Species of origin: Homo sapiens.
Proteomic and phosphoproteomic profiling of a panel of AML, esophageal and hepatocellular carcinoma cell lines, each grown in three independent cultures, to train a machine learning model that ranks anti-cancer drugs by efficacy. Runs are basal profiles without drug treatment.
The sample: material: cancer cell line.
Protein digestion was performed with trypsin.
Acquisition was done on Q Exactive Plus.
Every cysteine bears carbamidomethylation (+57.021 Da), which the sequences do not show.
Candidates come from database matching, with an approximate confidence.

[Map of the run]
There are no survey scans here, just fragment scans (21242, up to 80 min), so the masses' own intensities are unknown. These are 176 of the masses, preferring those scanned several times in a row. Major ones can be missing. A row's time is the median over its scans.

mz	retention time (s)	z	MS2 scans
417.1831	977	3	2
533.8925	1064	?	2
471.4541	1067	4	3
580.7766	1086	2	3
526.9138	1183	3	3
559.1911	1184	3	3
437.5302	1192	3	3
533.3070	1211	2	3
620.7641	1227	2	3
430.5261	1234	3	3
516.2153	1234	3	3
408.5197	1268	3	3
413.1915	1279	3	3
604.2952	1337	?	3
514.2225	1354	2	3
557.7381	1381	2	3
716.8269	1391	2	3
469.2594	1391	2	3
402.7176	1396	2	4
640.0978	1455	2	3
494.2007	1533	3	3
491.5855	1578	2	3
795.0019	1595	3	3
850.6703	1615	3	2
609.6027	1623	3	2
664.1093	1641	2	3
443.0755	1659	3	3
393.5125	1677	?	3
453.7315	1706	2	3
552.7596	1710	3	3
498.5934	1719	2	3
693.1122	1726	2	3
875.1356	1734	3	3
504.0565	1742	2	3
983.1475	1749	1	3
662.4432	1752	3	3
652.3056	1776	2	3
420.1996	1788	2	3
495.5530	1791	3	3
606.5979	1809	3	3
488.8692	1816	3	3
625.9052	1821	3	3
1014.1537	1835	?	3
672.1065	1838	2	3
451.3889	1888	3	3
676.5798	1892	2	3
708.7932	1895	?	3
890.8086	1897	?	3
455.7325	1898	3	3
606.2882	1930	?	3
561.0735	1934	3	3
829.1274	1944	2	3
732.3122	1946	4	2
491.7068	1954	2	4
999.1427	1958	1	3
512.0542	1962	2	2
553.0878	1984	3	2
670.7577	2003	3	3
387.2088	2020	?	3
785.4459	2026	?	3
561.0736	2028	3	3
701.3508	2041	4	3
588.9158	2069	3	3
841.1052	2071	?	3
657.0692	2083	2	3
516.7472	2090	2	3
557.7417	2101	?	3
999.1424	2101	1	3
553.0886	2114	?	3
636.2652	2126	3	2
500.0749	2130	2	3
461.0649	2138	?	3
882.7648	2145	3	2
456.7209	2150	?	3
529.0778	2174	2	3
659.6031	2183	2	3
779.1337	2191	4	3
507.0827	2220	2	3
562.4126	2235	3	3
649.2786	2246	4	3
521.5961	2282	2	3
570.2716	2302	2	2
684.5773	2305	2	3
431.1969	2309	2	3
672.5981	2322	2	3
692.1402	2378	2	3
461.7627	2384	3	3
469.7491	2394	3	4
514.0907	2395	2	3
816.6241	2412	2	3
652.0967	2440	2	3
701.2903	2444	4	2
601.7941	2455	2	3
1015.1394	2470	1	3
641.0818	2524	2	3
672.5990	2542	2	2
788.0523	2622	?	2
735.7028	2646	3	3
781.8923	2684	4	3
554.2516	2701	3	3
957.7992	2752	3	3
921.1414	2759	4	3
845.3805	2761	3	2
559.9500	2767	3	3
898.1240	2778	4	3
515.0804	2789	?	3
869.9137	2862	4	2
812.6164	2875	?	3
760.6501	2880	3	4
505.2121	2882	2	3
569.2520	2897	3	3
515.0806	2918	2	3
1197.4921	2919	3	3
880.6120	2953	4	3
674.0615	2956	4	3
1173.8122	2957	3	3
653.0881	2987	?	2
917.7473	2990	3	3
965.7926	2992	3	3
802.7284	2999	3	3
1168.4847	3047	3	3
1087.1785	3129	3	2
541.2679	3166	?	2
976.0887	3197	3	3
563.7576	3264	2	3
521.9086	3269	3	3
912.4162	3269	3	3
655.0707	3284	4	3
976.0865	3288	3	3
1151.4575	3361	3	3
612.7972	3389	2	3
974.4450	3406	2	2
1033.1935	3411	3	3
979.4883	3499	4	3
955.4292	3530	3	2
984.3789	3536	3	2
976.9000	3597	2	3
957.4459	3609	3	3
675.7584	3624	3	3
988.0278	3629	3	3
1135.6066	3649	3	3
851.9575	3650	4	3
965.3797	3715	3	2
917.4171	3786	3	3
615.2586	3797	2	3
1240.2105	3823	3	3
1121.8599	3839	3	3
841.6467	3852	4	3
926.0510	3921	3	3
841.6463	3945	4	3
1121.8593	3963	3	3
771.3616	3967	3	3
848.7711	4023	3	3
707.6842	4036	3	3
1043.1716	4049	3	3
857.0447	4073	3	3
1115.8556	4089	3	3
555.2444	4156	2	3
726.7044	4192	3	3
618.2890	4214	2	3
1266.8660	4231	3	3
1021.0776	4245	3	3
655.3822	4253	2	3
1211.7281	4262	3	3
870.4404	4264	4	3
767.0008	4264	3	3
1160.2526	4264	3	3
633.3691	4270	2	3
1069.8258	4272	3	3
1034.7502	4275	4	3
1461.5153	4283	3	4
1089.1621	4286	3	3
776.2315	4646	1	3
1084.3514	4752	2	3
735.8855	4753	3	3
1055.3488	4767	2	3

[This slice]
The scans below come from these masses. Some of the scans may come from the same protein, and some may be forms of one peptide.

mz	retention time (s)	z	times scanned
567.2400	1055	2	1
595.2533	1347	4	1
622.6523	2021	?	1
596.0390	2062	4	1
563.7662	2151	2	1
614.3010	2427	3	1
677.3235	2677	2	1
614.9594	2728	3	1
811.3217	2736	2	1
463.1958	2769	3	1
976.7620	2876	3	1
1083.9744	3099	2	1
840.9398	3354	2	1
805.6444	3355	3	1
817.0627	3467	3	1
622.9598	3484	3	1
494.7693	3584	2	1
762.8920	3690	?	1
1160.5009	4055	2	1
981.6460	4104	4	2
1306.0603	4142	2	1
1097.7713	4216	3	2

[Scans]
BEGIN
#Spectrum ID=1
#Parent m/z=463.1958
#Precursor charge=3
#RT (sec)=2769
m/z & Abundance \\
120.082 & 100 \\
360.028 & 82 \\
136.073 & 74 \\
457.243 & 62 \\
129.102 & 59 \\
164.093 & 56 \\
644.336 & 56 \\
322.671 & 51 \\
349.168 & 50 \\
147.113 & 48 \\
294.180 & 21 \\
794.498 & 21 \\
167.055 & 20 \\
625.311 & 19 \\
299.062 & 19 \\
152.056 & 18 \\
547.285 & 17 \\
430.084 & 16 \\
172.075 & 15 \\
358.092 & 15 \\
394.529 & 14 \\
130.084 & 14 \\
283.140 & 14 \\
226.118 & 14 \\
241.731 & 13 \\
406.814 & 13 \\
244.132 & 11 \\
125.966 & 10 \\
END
Best match: DKVNCS(ph)FYFK
Confidence in the match: highly likely, 85%
Not ruled out: something else, less likely, 15%
Source protein: Splicing factor U2AF 35 kDa subunit (U2AF1, Q01081) (or a close relative)
Assigned peaks: 120.08: immonium F, 129.10: y1-18, 130.08: y1-17, 136.07: immonium Y, 147.11: y1, 226.12: b2-18, 244.13: b2, 294.18: y2, 457.24: b4

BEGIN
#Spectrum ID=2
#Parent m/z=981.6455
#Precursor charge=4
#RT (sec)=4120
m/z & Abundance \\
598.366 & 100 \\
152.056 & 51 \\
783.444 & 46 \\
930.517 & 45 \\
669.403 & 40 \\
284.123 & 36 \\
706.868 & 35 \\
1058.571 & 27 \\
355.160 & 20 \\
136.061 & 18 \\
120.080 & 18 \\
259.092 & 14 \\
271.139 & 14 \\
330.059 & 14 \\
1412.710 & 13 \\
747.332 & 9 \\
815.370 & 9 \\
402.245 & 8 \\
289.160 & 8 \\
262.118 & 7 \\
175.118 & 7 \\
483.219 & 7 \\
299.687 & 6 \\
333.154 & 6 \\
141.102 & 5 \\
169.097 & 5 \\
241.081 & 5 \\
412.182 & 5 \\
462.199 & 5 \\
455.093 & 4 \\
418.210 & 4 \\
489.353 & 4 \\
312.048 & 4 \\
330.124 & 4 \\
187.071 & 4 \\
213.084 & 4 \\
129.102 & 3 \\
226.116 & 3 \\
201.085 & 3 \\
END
Best match: GVNFAEEPMQS(ph)DS(ph)EDGEEEEAAPADAGAFNAPVINR
Confidence in the match: highly likely, 90%
Not ruled out: none
Source protein: cAMP-dependent protein kinase type II-beta regulatory subunit (PRKAR2B, P31323)
Assigned peaks: 120.08: immonium F, 129.10: a2, 141.10: int(AP-28), 169.10: int(AP), 175.12: y1, 187.07: int(GE), 201.09: int(AE), 241.08: int(EE-18), 259.09: int(EE), 262.12: int(NF), 271.14: b3, 284.12: int(PAD), 289.16: y2, 299.69: y5^2+, 333.15: int(NFA), 355.16: int(APAD), 402.25: y3, 412.18: int(PADAG), 418.21: b4, 462.20: int(NFAE), 483.22: int(PADAGA), 598.37: y5, 669.40: y6, 706.87: y14^2+, 747.33: b7, 783.44: y7, 930.52: y8, 1058.57: y10, 1412.71: y14

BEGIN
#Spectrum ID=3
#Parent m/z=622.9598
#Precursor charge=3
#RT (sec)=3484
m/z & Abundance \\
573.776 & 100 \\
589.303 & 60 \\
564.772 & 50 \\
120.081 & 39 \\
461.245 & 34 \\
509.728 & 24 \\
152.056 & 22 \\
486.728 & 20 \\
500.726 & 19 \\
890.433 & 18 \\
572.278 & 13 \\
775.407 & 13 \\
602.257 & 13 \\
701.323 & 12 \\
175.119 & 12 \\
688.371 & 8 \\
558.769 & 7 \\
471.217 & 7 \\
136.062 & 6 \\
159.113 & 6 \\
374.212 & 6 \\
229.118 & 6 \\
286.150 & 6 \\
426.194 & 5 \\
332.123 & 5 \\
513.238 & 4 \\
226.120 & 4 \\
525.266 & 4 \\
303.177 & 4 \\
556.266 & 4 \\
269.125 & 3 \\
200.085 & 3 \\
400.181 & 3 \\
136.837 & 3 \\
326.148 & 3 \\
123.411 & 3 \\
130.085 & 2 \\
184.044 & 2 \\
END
Best match: not identified

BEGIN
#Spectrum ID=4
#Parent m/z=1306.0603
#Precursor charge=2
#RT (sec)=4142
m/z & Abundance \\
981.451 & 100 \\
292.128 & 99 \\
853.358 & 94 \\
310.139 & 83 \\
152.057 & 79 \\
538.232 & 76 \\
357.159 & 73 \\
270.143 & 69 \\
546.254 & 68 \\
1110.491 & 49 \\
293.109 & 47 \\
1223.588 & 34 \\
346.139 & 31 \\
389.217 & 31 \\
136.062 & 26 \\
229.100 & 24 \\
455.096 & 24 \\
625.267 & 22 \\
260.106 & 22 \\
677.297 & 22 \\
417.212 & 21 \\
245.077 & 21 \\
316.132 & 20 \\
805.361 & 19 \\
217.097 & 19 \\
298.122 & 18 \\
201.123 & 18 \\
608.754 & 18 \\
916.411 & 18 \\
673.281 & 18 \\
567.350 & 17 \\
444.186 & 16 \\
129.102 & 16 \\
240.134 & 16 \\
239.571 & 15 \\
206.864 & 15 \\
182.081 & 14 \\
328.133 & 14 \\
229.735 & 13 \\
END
Best match: SLS(ph)FEMQQDELIEKPMSPMQY
Confidence in the match: highly likely, 95%
Not ruled out: S(ph)LSFEMQQDELIEKPMSPMQY, less likely, 5%
Too few site-determining ions to place the modification firmly.
Source protein: Influenza virus NS1A-binding protein (IVNS1ABP, Q9Y6Y0)
Assigned peaks (best match): 182.08: y1, 201.12: b2, 229.10: int(PM), 245.08: int(DE), 260.11: int(MQ), 270.14: b3-98, 292.13: y2-18, 298.12: int(PMS-18), 310.14: y2, 316.13: int(PMS), 357.16: int(PMQ), 417.21: b4-98, 538.23: y4, 546.25: b5-98, 625.27: y5, 677.30: b6-98, 805.36: b7-98, 853.36: y7, 981.45: y8, 1110.49: y9, 1223.59: y10

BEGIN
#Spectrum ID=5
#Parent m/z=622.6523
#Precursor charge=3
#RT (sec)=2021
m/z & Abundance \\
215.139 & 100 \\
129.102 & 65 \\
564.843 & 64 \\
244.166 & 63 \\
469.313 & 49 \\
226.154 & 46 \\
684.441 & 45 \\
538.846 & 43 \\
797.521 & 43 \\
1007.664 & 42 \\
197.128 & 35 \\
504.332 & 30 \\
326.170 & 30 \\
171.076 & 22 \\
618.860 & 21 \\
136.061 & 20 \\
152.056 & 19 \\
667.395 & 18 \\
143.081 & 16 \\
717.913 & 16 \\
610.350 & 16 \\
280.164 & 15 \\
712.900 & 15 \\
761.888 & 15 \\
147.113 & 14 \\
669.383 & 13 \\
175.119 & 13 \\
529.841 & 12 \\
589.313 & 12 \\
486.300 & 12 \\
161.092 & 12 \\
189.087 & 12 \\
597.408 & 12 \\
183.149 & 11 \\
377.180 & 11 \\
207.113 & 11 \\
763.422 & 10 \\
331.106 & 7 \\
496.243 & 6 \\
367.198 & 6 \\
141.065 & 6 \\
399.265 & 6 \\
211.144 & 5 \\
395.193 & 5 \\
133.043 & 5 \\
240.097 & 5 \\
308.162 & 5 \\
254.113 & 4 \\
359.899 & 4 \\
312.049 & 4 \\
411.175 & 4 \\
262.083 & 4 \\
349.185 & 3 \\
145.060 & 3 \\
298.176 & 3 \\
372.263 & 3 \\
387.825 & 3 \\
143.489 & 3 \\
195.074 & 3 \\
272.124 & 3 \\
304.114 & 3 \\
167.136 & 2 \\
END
Best match: ELTSTCS(ph)PIISKPKPK
Confidence in the match: almost certain, 99%
Not ruled out: none
Source protein: Heat shock 70 kDa protein 4 (HSPA4, P34932)
Assigned peaks: 129.10: y1-18, 133.04: immonium C(cam), 147.11: y1, 161.09: int(TS-28), 171.08: int(TS-18), 183.15: int(PI-28), 189.09: int(TS), 211.14: int(PI), 215.14: a2, 226.15: y2-18, 244.17: y2, 262.08: int(TC), 326.17: b3-18, 372.26: y3, 399.27: y7^2+, 469.31: y4, 504.33: y9^2+, 538.85: y10-98^2+, 597.41: y5, 618.86: y11-98^2+, 669.38: y12-98^2+, 684.44: y6, 712.90: y13-98^2+, 761.89: y13^2+, 763.42: y14-98^2+, 797.52: y7, 1007.66: y9

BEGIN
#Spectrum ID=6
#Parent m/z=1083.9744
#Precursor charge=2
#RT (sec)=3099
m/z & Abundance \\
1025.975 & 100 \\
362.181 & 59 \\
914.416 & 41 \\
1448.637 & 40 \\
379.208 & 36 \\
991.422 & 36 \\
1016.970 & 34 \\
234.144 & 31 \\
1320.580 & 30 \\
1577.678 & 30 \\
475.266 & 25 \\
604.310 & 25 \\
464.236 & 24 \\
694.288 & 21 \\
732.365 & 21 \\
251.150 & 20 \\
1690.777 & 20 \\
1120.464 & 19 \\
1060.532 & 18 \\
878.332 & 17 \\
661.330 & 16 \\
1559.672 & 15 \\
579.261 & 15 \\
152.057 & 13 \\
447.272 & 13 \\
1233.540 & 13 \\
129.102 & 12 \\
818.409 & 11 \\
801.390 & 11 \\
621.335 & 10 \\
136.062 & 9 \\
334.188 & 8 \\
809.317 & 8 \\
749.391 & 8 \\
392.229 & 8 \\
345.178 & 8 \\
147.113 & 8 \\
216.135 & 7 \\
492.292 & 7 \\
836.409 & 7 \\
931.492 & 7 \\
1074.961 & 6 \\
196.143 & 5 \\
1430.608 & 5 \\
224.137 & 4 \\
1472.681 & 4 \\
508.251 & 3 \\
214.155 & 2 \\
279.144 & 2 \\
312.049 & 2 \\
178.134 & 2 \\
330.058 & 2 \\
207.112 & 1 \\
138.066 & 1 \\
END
Best match: QLHLEGASLELS(ph)DDDTESK
Confidence in the match: almost certain, 98%
Not ruled out: none
Source protein: Myosin-10 (MYH10, P35580)
Assigned peaks: 129.10: y1-18, 147.11: y1, 214.16: a2, 216.14: y2-18, 224.14: b2-18, 234.14: y2, 251.15: int(LH), 345.18: y3-18, 362.18: b3-17, 379.21: b3, 464.24: y4, 492.29: b4, 579.26: y5, 604.31: b5-17, 621.34: b5, 661.33: b6-17, 694.29: y6, 732.37: b7-17, 749.39: b7, 809.32: y7, 818.41: b8-18, 878.33: y8-98, 914.42: y17-98^2+, 931.49: b9-18, 991.42: y9-98, 1060.53: b10-18, 1074.96: prec-18^2+, 1120.46: y10-98, 1233.54: y11-98, 1320.58: y12-98, 1448.64: y14-98, 1577.68: y15-98, 1690.78: y16-98

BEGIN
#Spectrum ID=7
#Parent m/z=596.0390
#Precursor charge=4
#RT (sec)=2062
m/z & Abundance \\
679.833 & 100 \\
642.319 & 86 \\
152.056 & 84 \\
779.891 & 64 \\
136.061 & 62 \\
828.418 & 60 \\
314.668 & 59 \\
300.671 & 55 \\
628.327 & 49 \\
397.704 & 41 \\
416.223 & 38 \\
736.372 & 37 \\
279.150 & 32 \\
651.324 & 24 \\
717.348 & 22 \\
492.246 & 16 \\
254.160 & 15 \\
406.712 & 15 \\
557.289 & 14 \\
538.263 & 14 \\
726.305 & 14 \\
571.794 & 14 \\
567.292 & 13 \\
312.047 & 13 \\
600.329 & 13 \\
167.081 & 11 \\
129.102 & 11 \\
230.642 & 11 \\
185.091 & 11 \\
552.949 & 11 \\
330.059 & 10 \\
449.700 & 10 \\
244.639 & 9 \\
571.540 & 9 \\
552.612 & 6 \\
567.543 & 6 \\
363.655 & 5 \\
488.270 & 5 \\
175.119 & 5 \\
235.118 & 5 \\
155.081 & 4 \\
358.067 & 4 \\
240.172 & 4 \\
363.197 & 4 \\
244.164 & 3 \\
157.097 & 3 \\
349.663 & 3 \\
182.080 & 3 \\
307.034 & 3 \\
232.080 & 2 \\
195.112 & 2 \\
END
Best match: PRPHS(ph)APSLGTSSLRDPEPSGR
Confidence in the match: almost certain, 99%
Not ruled out: none
Source protein: Migration and invasion-inhibitory protein (MIIP, Q5JXC2)
Assigned peaks: 157.10: int(PS-28), 167.08: int(PS-18), 175.12: y1, 185.09: int(PS), 235.12: int(PH), 244.64: b4^2+, 254.16: b2, 279.15: b5-98^2+, 314.67: b6-98^2+, 363.20: b7-98^2+, 363.66: b6^2+, 406.71: b8-98^2+, 416.22: y4, 488.27: b4, 552.61: y16^3+, 552.95: y16^3+ M+1, 557.29: y10^2+, 571.54: prec-98^4+, 571.79: prec-98^4+ M+1, 628.33: b6-98, 642.32: y6, 651.32: y12^2+, 679.83: y13^2+, 726.31: b6, 736.37: y14^2+, 779.89: y15^2+, 828.42: y16^2+

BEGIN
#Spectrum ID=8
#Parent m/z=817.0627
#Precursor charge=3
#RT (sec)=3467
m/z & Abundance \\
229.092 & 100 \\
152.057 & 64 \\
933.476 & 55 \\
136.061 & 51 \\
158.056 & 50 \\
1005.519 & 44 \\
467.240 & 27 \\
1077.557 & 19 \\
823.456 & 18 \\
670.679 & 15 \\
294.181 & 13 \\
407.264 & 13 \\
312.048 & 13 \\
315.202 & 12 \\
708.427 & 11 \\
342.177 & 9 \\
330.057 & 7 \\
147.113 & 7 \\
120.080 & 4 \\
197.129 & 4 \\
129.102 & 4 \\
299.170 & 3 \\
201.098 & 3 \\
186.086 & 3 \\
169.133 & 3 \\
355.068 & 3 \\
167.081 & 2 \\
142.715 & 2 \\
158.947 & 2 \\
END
Best match: unidentified

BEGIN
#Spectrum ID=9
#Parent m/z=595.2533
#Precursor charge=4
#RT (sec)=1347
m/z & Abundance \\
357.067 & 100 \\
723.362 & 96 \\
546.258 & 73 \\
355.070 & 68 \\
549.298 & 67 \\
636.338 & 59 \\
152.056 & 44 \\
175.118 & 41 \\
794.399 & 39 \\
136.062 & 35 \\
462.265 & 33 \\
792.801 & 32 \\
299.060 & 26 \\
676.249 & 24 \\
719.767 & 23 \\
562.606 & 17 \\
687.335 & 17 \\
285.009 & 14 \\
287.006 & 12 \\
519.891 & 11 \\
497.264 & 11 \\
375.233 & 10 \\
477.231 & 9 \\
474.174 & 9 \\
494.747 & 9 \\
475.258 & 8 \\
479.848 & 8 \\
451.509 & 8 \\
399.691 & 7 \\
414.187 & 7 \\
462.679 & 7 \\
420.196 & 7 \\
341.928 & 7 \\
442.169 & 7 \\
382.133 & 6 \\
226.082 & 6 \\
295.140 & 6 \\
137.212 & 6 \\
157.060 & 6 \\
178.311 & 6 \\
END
Best match: NRHS(ph)PDHPGM(ox)GSSQASSSSSLR
Confidence in the match: highly likely, 85%
Not ruled out: something else, less likely, 15%
Source protein: Mediator of RNA polymerase II transcription subunit 19 (MED19, A0JLT2)
Assigned peaks: 175.12: y1, 375.23: y3, 462.27: y4, 462.68: b7^2+, 477.23: b4-98, 549.30: y5, 636.34: y6, 676.25: b12-18^2+, 719.77: b13-18^2+, 723.36: y7, 792.80: b14^2+, 794.40: y8

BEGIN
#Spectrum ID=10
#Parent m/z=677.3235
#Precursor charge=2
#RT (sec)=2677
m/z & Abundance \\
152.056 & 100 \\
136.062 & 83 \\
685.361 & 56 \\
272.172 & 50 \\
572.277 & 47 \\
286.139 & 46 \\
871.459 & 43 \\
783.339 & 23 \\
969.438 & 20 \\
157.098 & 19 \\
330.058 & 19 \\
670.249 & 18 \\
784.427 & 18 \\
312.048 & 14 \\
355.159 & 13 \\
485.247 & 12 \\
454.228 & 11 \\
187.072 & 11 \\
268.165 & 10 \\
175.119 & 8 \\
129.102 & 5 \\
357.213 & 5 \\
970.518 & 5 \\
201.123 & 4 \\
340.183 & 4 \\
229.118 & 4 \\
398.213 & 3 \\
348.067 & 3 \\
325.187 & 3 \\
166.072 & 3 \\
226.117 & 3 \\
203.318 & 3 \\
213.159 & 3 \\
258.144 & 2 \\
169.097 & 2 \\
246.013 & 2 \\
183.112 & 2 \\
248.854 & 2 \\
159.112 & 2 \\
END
Best match: VGEVSVLSSGS(ph)PR
Confidence in the match: highly likely, 95%
Not ruled out: none
Source protein: Histone-lysine N-methyltransferase 2D (KMT2D, O14686)
Assigned peaks: 129.10: a2, 157.10: b2, 175.12: y1, 183.11: int(LS-18), 187.07: int(GE), 201.12: int(LS), 213.16: int(VL), 229.12: int(EV), 258.14: a3, 272.17: y2, 286.14: b3, 398.21: y4-98, 454.23: b5-18, 485.25: y5-98, 572.28: y6-98, 670.25: y6, 685.36: y7-98, 783.34: y7, 784.43: y8-98, 871.46: y9-98, 969.44: y9

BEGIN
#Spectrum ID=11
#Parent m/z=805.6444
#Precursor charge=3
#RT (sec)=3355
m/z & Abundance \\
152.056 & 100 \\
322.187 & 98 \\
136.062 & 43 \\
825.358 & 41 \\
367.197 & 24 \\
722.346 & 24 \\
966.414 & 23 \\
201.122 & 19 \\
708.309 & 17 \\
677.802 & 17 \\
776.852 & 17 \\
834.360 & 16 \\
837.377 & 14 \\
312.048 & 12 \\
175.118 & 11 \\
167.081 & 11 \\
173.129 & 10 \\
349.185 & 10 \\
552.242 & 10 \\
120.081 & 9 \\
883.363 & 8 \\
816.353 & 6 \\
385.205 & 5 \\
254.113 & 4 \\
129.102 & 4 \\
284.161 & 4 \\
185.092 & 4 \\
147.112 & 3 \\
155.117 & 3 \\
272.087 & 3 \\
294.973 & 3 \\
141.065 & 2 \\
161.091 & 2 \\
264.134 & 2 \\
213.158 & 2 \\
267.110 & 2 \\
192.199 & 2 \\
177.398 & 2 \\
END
Best match: LSTT(ph)PS(ph)PTSS(ph)LHEDGVEDFR
Confidence in the match: less likely, 20%
Not ruled out: LSTT(ph)PS(ph)PTS(ph)SLHEDGVEDFR, less likely, 15%; LSTT(ph)PS(ph)PT(ph)SSLHEDGVEDFR, less likely, 10%; LST(ph)TPS(ph)PTSS(ph)LHEDGVEDFR, less likely, 5%; something else, about even, 50%
Too few site-determining ions to place the modification firmly.
Source protein: TOX high mobility group box family member 4 (TOX4, O94842), if the peptide is right
Assigned peaks (best match): 120.08: immonium F, 173.13: a2, 175.12: y1, 201.12: b2, 284.16: b3-18, 322.19: y2, 385.21: b4-98, 552.24: y9^2+, 722.35: y6, 837.38: y7, 966.41: y8

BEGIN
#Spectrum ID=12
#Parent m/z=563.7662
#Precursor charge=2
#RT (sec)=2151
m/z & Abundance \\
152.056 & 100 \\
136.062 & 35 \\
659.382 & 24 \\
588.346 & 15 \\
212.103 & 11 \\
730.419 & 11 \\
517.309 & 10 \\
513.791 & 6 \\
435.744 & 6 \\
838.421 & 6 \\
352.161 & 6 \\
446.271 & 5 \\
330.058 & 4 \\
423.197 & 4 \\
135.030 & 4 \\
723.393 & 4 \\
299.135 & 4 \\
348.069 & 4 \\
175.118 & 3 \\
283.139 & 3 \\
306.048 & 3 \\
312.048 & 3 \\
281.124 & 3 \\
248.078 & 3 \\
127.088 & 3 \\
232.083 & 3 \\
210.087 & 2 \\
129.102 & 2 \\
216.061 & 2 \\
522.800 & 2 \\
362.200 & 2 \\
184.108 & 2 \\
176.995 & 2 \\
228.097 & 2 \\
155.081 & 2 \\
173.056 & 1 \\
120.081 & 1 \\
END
Best match: ASS(ph)AAAAAALSR
Confidence in the match: highly likely, 85%
Not ruled out: AS(ph)SAAAAAALSR, less likely, 10%
Too few site-determining ions to place the modification firmly.
Source protein: E3 ubiquitin-protein ligase RNF169 (RNF169, Q8NCN4)
Assigned peaks (best match): 175.12: y1, 228.10: b3-98, 299.14: b4-98, 435.74: y10-98^2+, 446.27: y4, 517.31: y5, 588.35: y6, 659.38: y7, 730.42: y8

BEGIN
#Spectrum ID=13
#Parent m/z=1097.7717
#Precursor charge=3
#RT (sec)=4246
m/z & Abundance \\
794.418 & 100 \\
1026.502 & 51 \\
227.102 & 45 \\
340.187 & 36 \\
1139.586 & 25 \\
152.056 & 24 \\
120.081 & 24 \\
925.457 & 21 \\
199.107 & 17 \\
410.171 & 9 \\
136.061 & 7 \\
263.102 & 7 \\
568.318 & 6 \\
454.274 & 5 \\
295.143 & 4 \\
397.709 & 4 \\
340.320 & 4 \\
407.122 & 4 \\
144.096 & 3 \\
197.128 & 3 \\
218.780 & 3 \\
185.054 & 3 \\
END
Best match: GDM(ox)S(ph)DEDDENEFFDAPEIITMPENLGHK
Confidence in the match: about even, 60%
Not ruled out: something else, about even, 40%
Source protein: Oxysterol-binding protein 1 (OSBP, P22059), if the peptide is right
Assigned peaks: 120.08: immonium F, 199.11: int(PE-28), 227.10: int(PE), 263.10: int(FD), 295.14: int(FF), 340.19: int(PEI), 397.71: y7^2+, 410.17: int(FFD), 454.27: y4, 568.32: y5, 794.42: y7, 925.46: y8, 1026.50: y9, 1139.59: y10

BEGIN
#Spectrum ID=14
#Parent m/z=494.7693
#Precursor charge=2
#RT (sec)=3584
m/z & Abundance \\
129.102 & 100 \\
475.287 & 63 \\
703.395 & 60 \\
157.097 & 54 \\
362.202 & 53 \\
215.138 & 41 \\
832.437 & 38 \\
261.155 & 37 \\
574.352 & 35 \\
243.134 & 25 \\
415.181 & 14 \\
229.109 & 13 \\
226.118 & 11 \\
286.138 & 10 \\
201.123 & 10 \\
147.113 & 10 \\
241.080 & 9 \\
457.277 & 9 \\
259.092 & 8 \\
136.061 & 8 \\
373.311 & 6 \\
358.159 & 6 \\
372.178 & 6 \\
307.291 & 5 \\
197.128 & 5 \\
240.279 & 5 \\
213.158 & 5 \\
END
Best match: (carb)-LEEVLTNK
Confidence in the match: highly likely, 90%
Not ruled out: none
Source protein: Glutathione S-transferase omega-1 (GSTO1, P78417)
Assigned peaks: 129.10: a1, 147.11: y1, 157.10: b1, 197.13: int(LT-18), 213.16: int(VL), 215.14: int(LT), 241.08: int(EE-18), 259.09: int(EE), 261.16: y2, 286.14: b2, 358.16: int(EEV), 362.20: y3, 415.18: b3, 457.28: y4-18, 475.29: y4, 574.35: y5, 703.40: y6, 832.44: y7

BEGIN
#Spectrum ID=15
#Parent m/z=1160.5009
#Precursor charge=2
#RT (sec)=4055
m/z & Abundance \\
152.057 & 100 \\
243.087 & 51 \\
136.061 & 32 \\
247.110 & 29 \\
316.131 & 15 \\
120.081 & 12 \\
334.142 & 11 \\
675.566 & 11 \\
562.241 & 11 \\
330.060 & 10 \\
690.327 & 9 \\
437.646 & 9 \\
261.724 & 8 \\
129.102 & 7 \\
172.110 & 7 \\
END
Best match: SLSFEMQQDELIEKPMS(ph)PM
Confidence in the match: less likely, 25%
Not ruled out: SLS(ph)FEMQQDELIEKPMSPM, less likely, 15%; S(ph)LSFEMQQDELIEKPMSPM, less likely, 15%; something else, about even, 45%
Too few site-determining ions to place the modification firmly.
Source protein: Influenza virus NS1A-binding protein (IVNS1ABP, Q9Y6Y0), if the peptide is right
Assigned peaks (best match): 120.08: immonium F, 247.11: y2, 316.13: y3-98

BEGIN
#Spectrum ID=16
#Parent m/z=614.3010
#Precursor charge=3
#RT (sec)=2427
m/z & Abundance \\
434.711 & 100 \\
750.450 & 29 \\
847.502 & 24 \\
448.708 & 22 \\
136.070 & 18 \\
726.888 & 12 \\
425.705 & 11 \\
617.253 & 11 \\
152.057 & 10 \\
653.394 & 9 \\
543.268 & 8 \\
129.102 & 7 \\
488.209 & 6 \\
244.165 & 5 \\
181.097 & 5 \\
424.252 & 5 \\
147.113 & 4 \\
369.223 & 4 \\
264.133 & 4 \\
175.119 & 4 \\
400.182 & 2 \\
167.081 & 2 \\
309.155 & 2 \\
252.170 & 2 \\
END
Best match: SREDEIS(ph)PPPPNPVVK
Confidence in the match: highly likely, 90%
Not ruled out: none
Source protein: cAMP-dependent protein kinase type I-alpha regulatory subunit (PRKAR1A, P10644)
Assigned peaks: 129.10: y1-18, 147.11: y1, 309.16: int(PPN), 400.18: b7-98^2+, 424.25: y8^2+, 448.71: b8-98^2+, 488.21: b4, 617.25: b5, 653.39: y6, 750.45: y7, 847.50: y8

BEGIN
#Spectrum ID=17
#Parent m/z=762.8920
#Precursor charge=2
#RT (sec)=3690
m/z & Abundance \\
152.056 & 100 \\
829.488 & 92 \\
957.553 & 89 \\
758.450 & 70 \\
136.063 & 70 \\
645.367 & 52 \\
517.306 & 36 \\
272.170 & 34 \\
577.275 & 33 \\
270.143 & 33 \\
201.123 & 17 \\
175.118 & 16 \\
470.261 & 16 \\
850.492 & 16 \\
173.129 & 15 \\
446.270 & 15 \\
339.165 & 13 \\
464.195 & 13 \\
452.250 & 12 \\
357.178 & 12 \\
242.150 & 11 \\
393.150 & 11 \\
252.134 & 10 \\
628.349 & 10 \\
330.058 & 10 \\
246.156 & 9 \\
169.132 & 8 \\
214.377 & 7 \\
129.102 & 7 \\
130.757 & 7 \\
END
Best match: SLS(ph)SLQALQATVAR
Confidence in the match: more likely than not, 65%
Not ruled out: SLSS(ph)LQALQATVAR, less likely, 30%
Too few site-determining ions to place the modification firmly.
Source protein: Ubiquitin-associated and SH3 domain-containing protein A (UBASH3A, P57075)
Assigned peaks (best match): 173.13: a2, 175.12: y1, 201.12: b2, 242.15: int(LQ), 246.16: y2, 270.14: b3-98, 357.18: b4-98, 446.27: y4, 470.26: b5-98, 517.31: y5, 645.37: y6, 758.45: y7, 829.49: y8, 957.55: y9

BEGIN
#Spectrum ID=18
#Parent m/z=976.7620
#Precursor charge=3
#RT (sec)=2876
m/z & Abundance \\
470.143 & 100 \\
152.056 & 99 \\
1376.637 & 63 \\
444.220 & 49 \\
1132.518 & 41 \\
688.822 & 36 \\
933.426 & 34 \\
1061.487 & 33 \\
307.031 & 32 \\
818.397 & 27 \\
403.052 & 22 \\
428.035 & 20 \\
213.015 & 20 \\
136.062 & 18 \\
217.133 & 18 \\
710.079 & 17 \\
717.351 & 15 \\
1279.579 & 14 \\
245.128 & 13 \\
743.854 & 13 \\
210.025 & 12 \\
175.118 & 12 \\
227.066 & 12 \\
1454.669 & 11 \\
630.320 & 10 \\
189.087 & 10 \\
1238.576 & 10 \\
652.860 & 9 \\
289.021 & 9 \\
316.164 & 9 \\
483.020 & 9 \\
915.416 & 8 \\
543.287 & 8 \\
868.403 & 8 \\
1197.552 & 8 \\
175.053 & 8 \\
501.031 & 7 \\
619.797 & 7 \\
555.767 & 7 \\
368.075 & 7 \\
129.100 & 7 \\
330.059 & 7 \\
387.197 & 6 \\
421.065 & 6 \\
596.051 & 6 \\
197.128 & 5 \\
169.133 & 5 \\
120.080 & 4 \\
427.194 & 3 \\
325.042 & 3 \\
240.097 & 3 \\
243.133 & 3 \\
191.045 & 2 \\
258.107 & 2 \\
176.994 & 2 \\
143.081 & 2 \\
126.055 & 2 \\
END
Best match: S(ph)EPVKEESSELEQPFAQDTSSVGPDR
Confidence in the match: more likely than not, 70%
Not ruled out: SEPVKEES(ph)SELEQPFAQDTSSVGPDR, less likely, 15%; SEPVKEESS(ph)ELEQPFAQDTSSVGPDR, less likely, 15%
Too few site-determining ions to place the modification firmly.
Source protein: Scaffold attachment factor B1 (SAFB, Q15424) (or a close relative)
Assigned peaks (best match): 120.08: immonium F, 169.13: int(PV-28), 175.12: y1, 189.09: int(TS), 197.13: int(PV), 217.13: int(PF-28), 240.10: int(EQ-18), 243.13: int(EL), 245.13: int(PF), 258.11: int(EQ), 316.16: int(PFA), 387.20: y3, 427.19: y4-17, 444.22: y4, 543.29: y5, 630.32: y6, 688.82: y13^2+, 717.35: y7, 743.85: y14-18^2+, 818.40: y8, 868.40: b8-98, 915.42: y9-18, 933.43: y9, 1061.49: y10, 1132.52: y11, 1197.55: b11-98, 1279.58: y12, 1376.64: y13, 1454.67: b13-98

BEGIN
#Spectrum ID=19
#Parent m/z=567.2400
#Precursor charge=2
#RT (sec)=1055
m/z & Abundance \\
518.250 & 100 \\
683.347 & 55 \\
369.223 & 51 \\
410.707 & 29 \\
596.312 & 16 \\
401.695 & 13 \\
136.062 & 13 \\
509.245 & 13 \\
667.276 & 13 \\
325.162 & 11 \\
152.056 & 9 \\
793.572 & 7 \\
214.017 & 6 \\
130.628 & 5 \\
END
Best match: SGAHSSAS(ph)PPR
Confidence in the match: more likely than not, 80%
Not ruled out: SGAHSS(ph)ASPPR, less likely, 10%
Too few site-determining ions to place the modification firmly.
Source protein: Negative elongation factor E (NELFE, P18615)
Assigned peaks (best match): 369.22: y3, 410.71: y8-98^2+, 518.25: prec-98^2+, 596.31: y6-98, 667.28: b8-98, 683.35: y7-98

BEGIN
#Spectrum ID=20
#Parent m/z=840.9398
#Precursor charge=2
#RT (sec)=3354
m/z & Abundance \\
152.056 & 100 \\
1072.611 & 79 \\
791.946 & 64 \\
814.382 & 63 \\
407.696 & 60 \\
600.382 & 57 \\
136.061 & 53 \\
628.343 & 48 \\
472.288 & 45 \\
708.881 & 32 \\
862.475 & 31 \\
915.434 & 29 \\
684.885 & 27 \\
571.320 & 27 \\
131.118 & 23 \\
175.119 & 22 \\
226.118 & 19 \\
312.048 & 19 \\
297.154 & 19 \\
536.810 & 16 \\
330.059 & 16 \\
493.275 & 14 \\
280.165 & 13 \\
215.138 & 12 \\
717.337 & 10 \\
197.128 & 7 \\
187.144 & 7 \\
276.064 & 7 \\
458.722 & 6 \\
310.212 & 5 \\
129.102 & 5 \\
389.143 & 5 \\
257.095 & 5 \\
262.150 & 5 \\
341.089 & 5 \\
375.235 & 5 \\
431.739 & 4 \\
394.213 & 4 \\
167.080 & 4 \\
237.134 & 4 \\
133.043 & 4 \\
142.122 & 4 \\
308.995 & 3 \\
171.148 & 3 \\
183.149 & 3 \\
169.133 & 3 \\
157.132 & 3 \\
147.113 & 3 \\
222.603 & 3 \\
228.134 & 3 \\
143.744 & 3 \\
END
Best match: LTLNS(ph)PIFDKPLSR
Confidence in the match: almost certain, 99%
Not ruled out: none
Source protein: Cyclin-dependent kinase 16 (CDK16, Q00536)
Assigned peaks: 175.12: y1, 187.14: a2, 197.13: b2-18, 215.14: b2, 228.13: int(LN), 262.15: y2, 310.21: b3-18, 375.24: y3, 431.74: y7^2+, 472.29: y4, 536.81: y9^2+, 571.32: y10-98^2+, 600.38: y5, 628.34: y11-98^2+, 684.89: y12-98^2+, 791.95: prec-98^2+, 862.48: y7, 1072.61: y9

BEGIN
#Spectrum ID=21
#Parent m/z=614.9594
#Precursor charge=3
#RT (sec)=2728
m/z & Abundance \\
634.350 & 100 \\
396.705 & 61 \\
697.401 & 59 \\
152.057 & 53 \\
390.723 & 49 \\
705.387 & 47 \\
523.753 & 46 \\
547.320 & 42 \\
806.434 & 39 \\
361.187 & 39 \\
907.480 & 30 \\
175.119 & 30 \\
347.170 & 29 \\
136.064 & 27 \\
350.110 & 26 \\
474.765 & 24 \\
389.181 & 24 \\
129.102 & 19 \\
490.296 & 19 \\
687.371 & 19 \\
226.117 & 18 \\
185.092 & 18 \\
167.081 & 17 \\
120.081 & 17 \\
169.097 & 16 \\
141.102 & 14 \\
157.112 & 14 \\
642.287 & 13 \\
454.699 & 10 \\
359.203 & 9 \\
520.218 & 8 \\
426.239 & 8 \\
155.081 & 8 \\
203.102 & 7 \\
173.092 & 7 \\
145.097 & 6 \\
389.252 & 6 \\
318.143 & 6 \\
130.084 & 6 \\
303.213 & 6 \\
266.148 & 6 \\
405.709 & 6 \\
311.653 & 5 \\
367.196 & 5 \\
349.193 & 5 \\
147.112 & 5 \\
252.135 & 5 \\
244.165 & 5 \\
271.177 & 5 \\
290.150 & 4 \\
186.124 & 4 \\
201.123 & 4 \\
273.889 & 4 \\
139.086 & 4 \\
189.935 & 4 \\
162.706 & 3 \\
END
Best match: APGYPSS(ph)PVTTASGTTLR
Confidence in the match: more likely than not, 70%
Not ruled out: APGYPS(ph)SPVTTASGTTLR, less likely, 25%
Too few site-determining ions to place the modification firmly.
Source protein: Chromodomain-helicase-DNA-binding protein 8 (CHD8, Q9HCK8)
Assigned peaks (best match): 141.10: a2, 169.10: b2, 175.12: y1, 186.12: y3-18^2+, 226.12: b3, 271.18: y2-17, 318.14: int(PGY), 361.19: a4, 389.18: b4, 389.25: y3, 490.30: y4, 547.32: y5, 634.35: y6, 642.29: b7-98, 687.37: y7-18, 705.39: y7, 806.43: y8, 907.48: y9

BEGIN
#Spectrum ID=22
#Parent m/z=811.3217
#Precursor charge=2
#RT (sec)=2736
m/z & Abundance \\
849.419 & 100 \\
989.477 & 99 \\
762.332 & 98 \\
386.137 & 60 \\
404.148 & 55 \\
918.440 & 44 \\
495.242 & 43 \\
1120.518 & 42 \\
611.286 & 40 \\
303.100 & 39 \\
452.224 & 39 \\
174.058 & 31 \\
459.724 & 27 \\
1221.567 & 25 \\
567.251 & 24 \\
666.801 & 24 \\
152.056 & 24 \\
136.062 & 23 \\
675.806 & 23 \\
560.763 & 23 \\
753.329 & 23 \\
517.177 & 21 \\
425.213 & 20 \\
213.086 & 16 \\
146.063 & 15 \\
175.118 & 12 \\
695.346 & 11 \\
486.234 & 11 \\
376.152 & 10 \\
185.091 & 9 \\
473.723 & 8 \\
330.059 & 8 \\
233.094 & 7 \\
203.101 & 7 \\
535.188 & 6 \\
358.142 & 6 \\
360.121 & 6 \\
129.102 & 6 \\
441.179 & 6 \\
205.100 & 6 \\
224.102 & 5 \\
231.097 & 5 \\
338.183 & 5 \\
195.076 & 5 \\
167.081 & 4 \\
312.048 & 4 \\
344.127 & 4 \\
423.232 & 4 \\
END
Best match: (ac)-METMAS(ph)PGKDNYR
Confidence in the match: almost certain, 99%
Not ruled out: none
Source protein: Importin subunit alpha-7 (KPNA6, O60684)
Assigned peaks: 146.06: a1, 174.06: b1, 175.12: y1, 203.10: int(ET-28), 205.10: int(TM-28), 213.09: int(ET-18), 231.10: int(ET), 233.09: int(TM), 303.10: b2, 338.18: y2, 376.15: a3, 386.14: b3-18, 404.15: b3, 425.21: y7^2+, 452.22: y3, 459.72: y8-98^2+, 495.24: y9-98^2+, 517.18: b4-18, 535.19: b4, 560.76: y10-98^2+, 567.25: y4, 611.29: y11-98^2+, 675.81: y12-98^2+, 695.35: y5, 762.33: prec-98^2+, 849.42: y7, 918.44: y8-98, 989.48: y9-98, 1120.52: y10-98, 1221.57: y11-98

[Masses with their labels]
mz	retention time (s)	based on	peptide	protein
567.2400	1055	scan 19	SGAHSSAS(ph)PPR (site uncertain)	NELFE
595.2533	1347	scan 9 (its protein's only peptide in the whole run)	NRHS(ph)PDHPGM(ox)GSSQASSSSSLR	MED19 (rests on one peptide)
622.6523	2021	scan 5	ELTSTCS(ph)PIISKPKPK	HSPA4
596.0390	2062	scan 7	PRPHS(ph)APSLGTSSLRDPEPSGR	MIIP
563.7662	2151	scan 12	ASS(ph)AAAAAALSR (site uncertain)	RNF169
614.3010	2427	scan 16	SREDEIS(ph)PPPPNPVVK	PRKAR1A
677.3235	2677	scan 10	VGEVSVLSSGS(ph)PR	KMT2D
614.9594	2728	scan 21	APGYPSS(ph)PVTTASGTTLR (site uncertain)	CHD8
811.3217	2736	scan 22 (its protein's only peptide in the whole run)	(ac)-METMAS(ph)PGKDNYR	KPNA6 (rests on one peptide)
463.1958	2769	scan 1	DKVNCS(ph)FYFK	U2AF1 (or a close relative)
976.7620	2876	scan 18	S(ph)EPVKEESSELEQPFAQDTSSVGPDR (site uncertain)	SAFB (or a close relative)
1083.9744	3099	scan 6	QLHLEGASLELS(ph)DDDTESK	MYH10
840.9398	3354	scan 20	LTLNS(ph)PIFDKPLSR	CDK16
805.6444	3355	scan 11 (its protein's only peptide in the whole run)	LSTT(ph)PS(ph)PTSS(ph)LHEDGVEDFR (only a guess)	TOX4, if the peptide is right (rests on one peptide)
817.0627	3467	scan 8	no label	-
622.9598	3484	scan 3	no label	-
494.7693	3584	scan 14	(carb)-LEEVLTNK	GSTO1
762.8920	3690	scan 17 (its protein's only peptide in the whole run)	SLS(ph)SLQALQATVAR (site uncertain)	UBASH3A (rests on one peptide)
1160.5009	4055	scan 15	SLSFEMQQDELIEKPMS(ph)PM (only a guess)	IVNS1ABP, if the peptide is right
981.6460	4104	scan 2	GVNFAEEPMQS(ph)DS(ph)EDGEEEEAAPADAGAFNAPVINR	PRKAR2B
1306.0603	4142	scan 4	SLS(ph)FEMQQDELIEKPMSPMQY (site uncertain)	IVNS1ABP
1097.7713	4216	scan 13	GDM(ox)S(ph)DEDDENEFFDAPEIITMPENLGHK (uncertain)	OSBP, if the peptide is right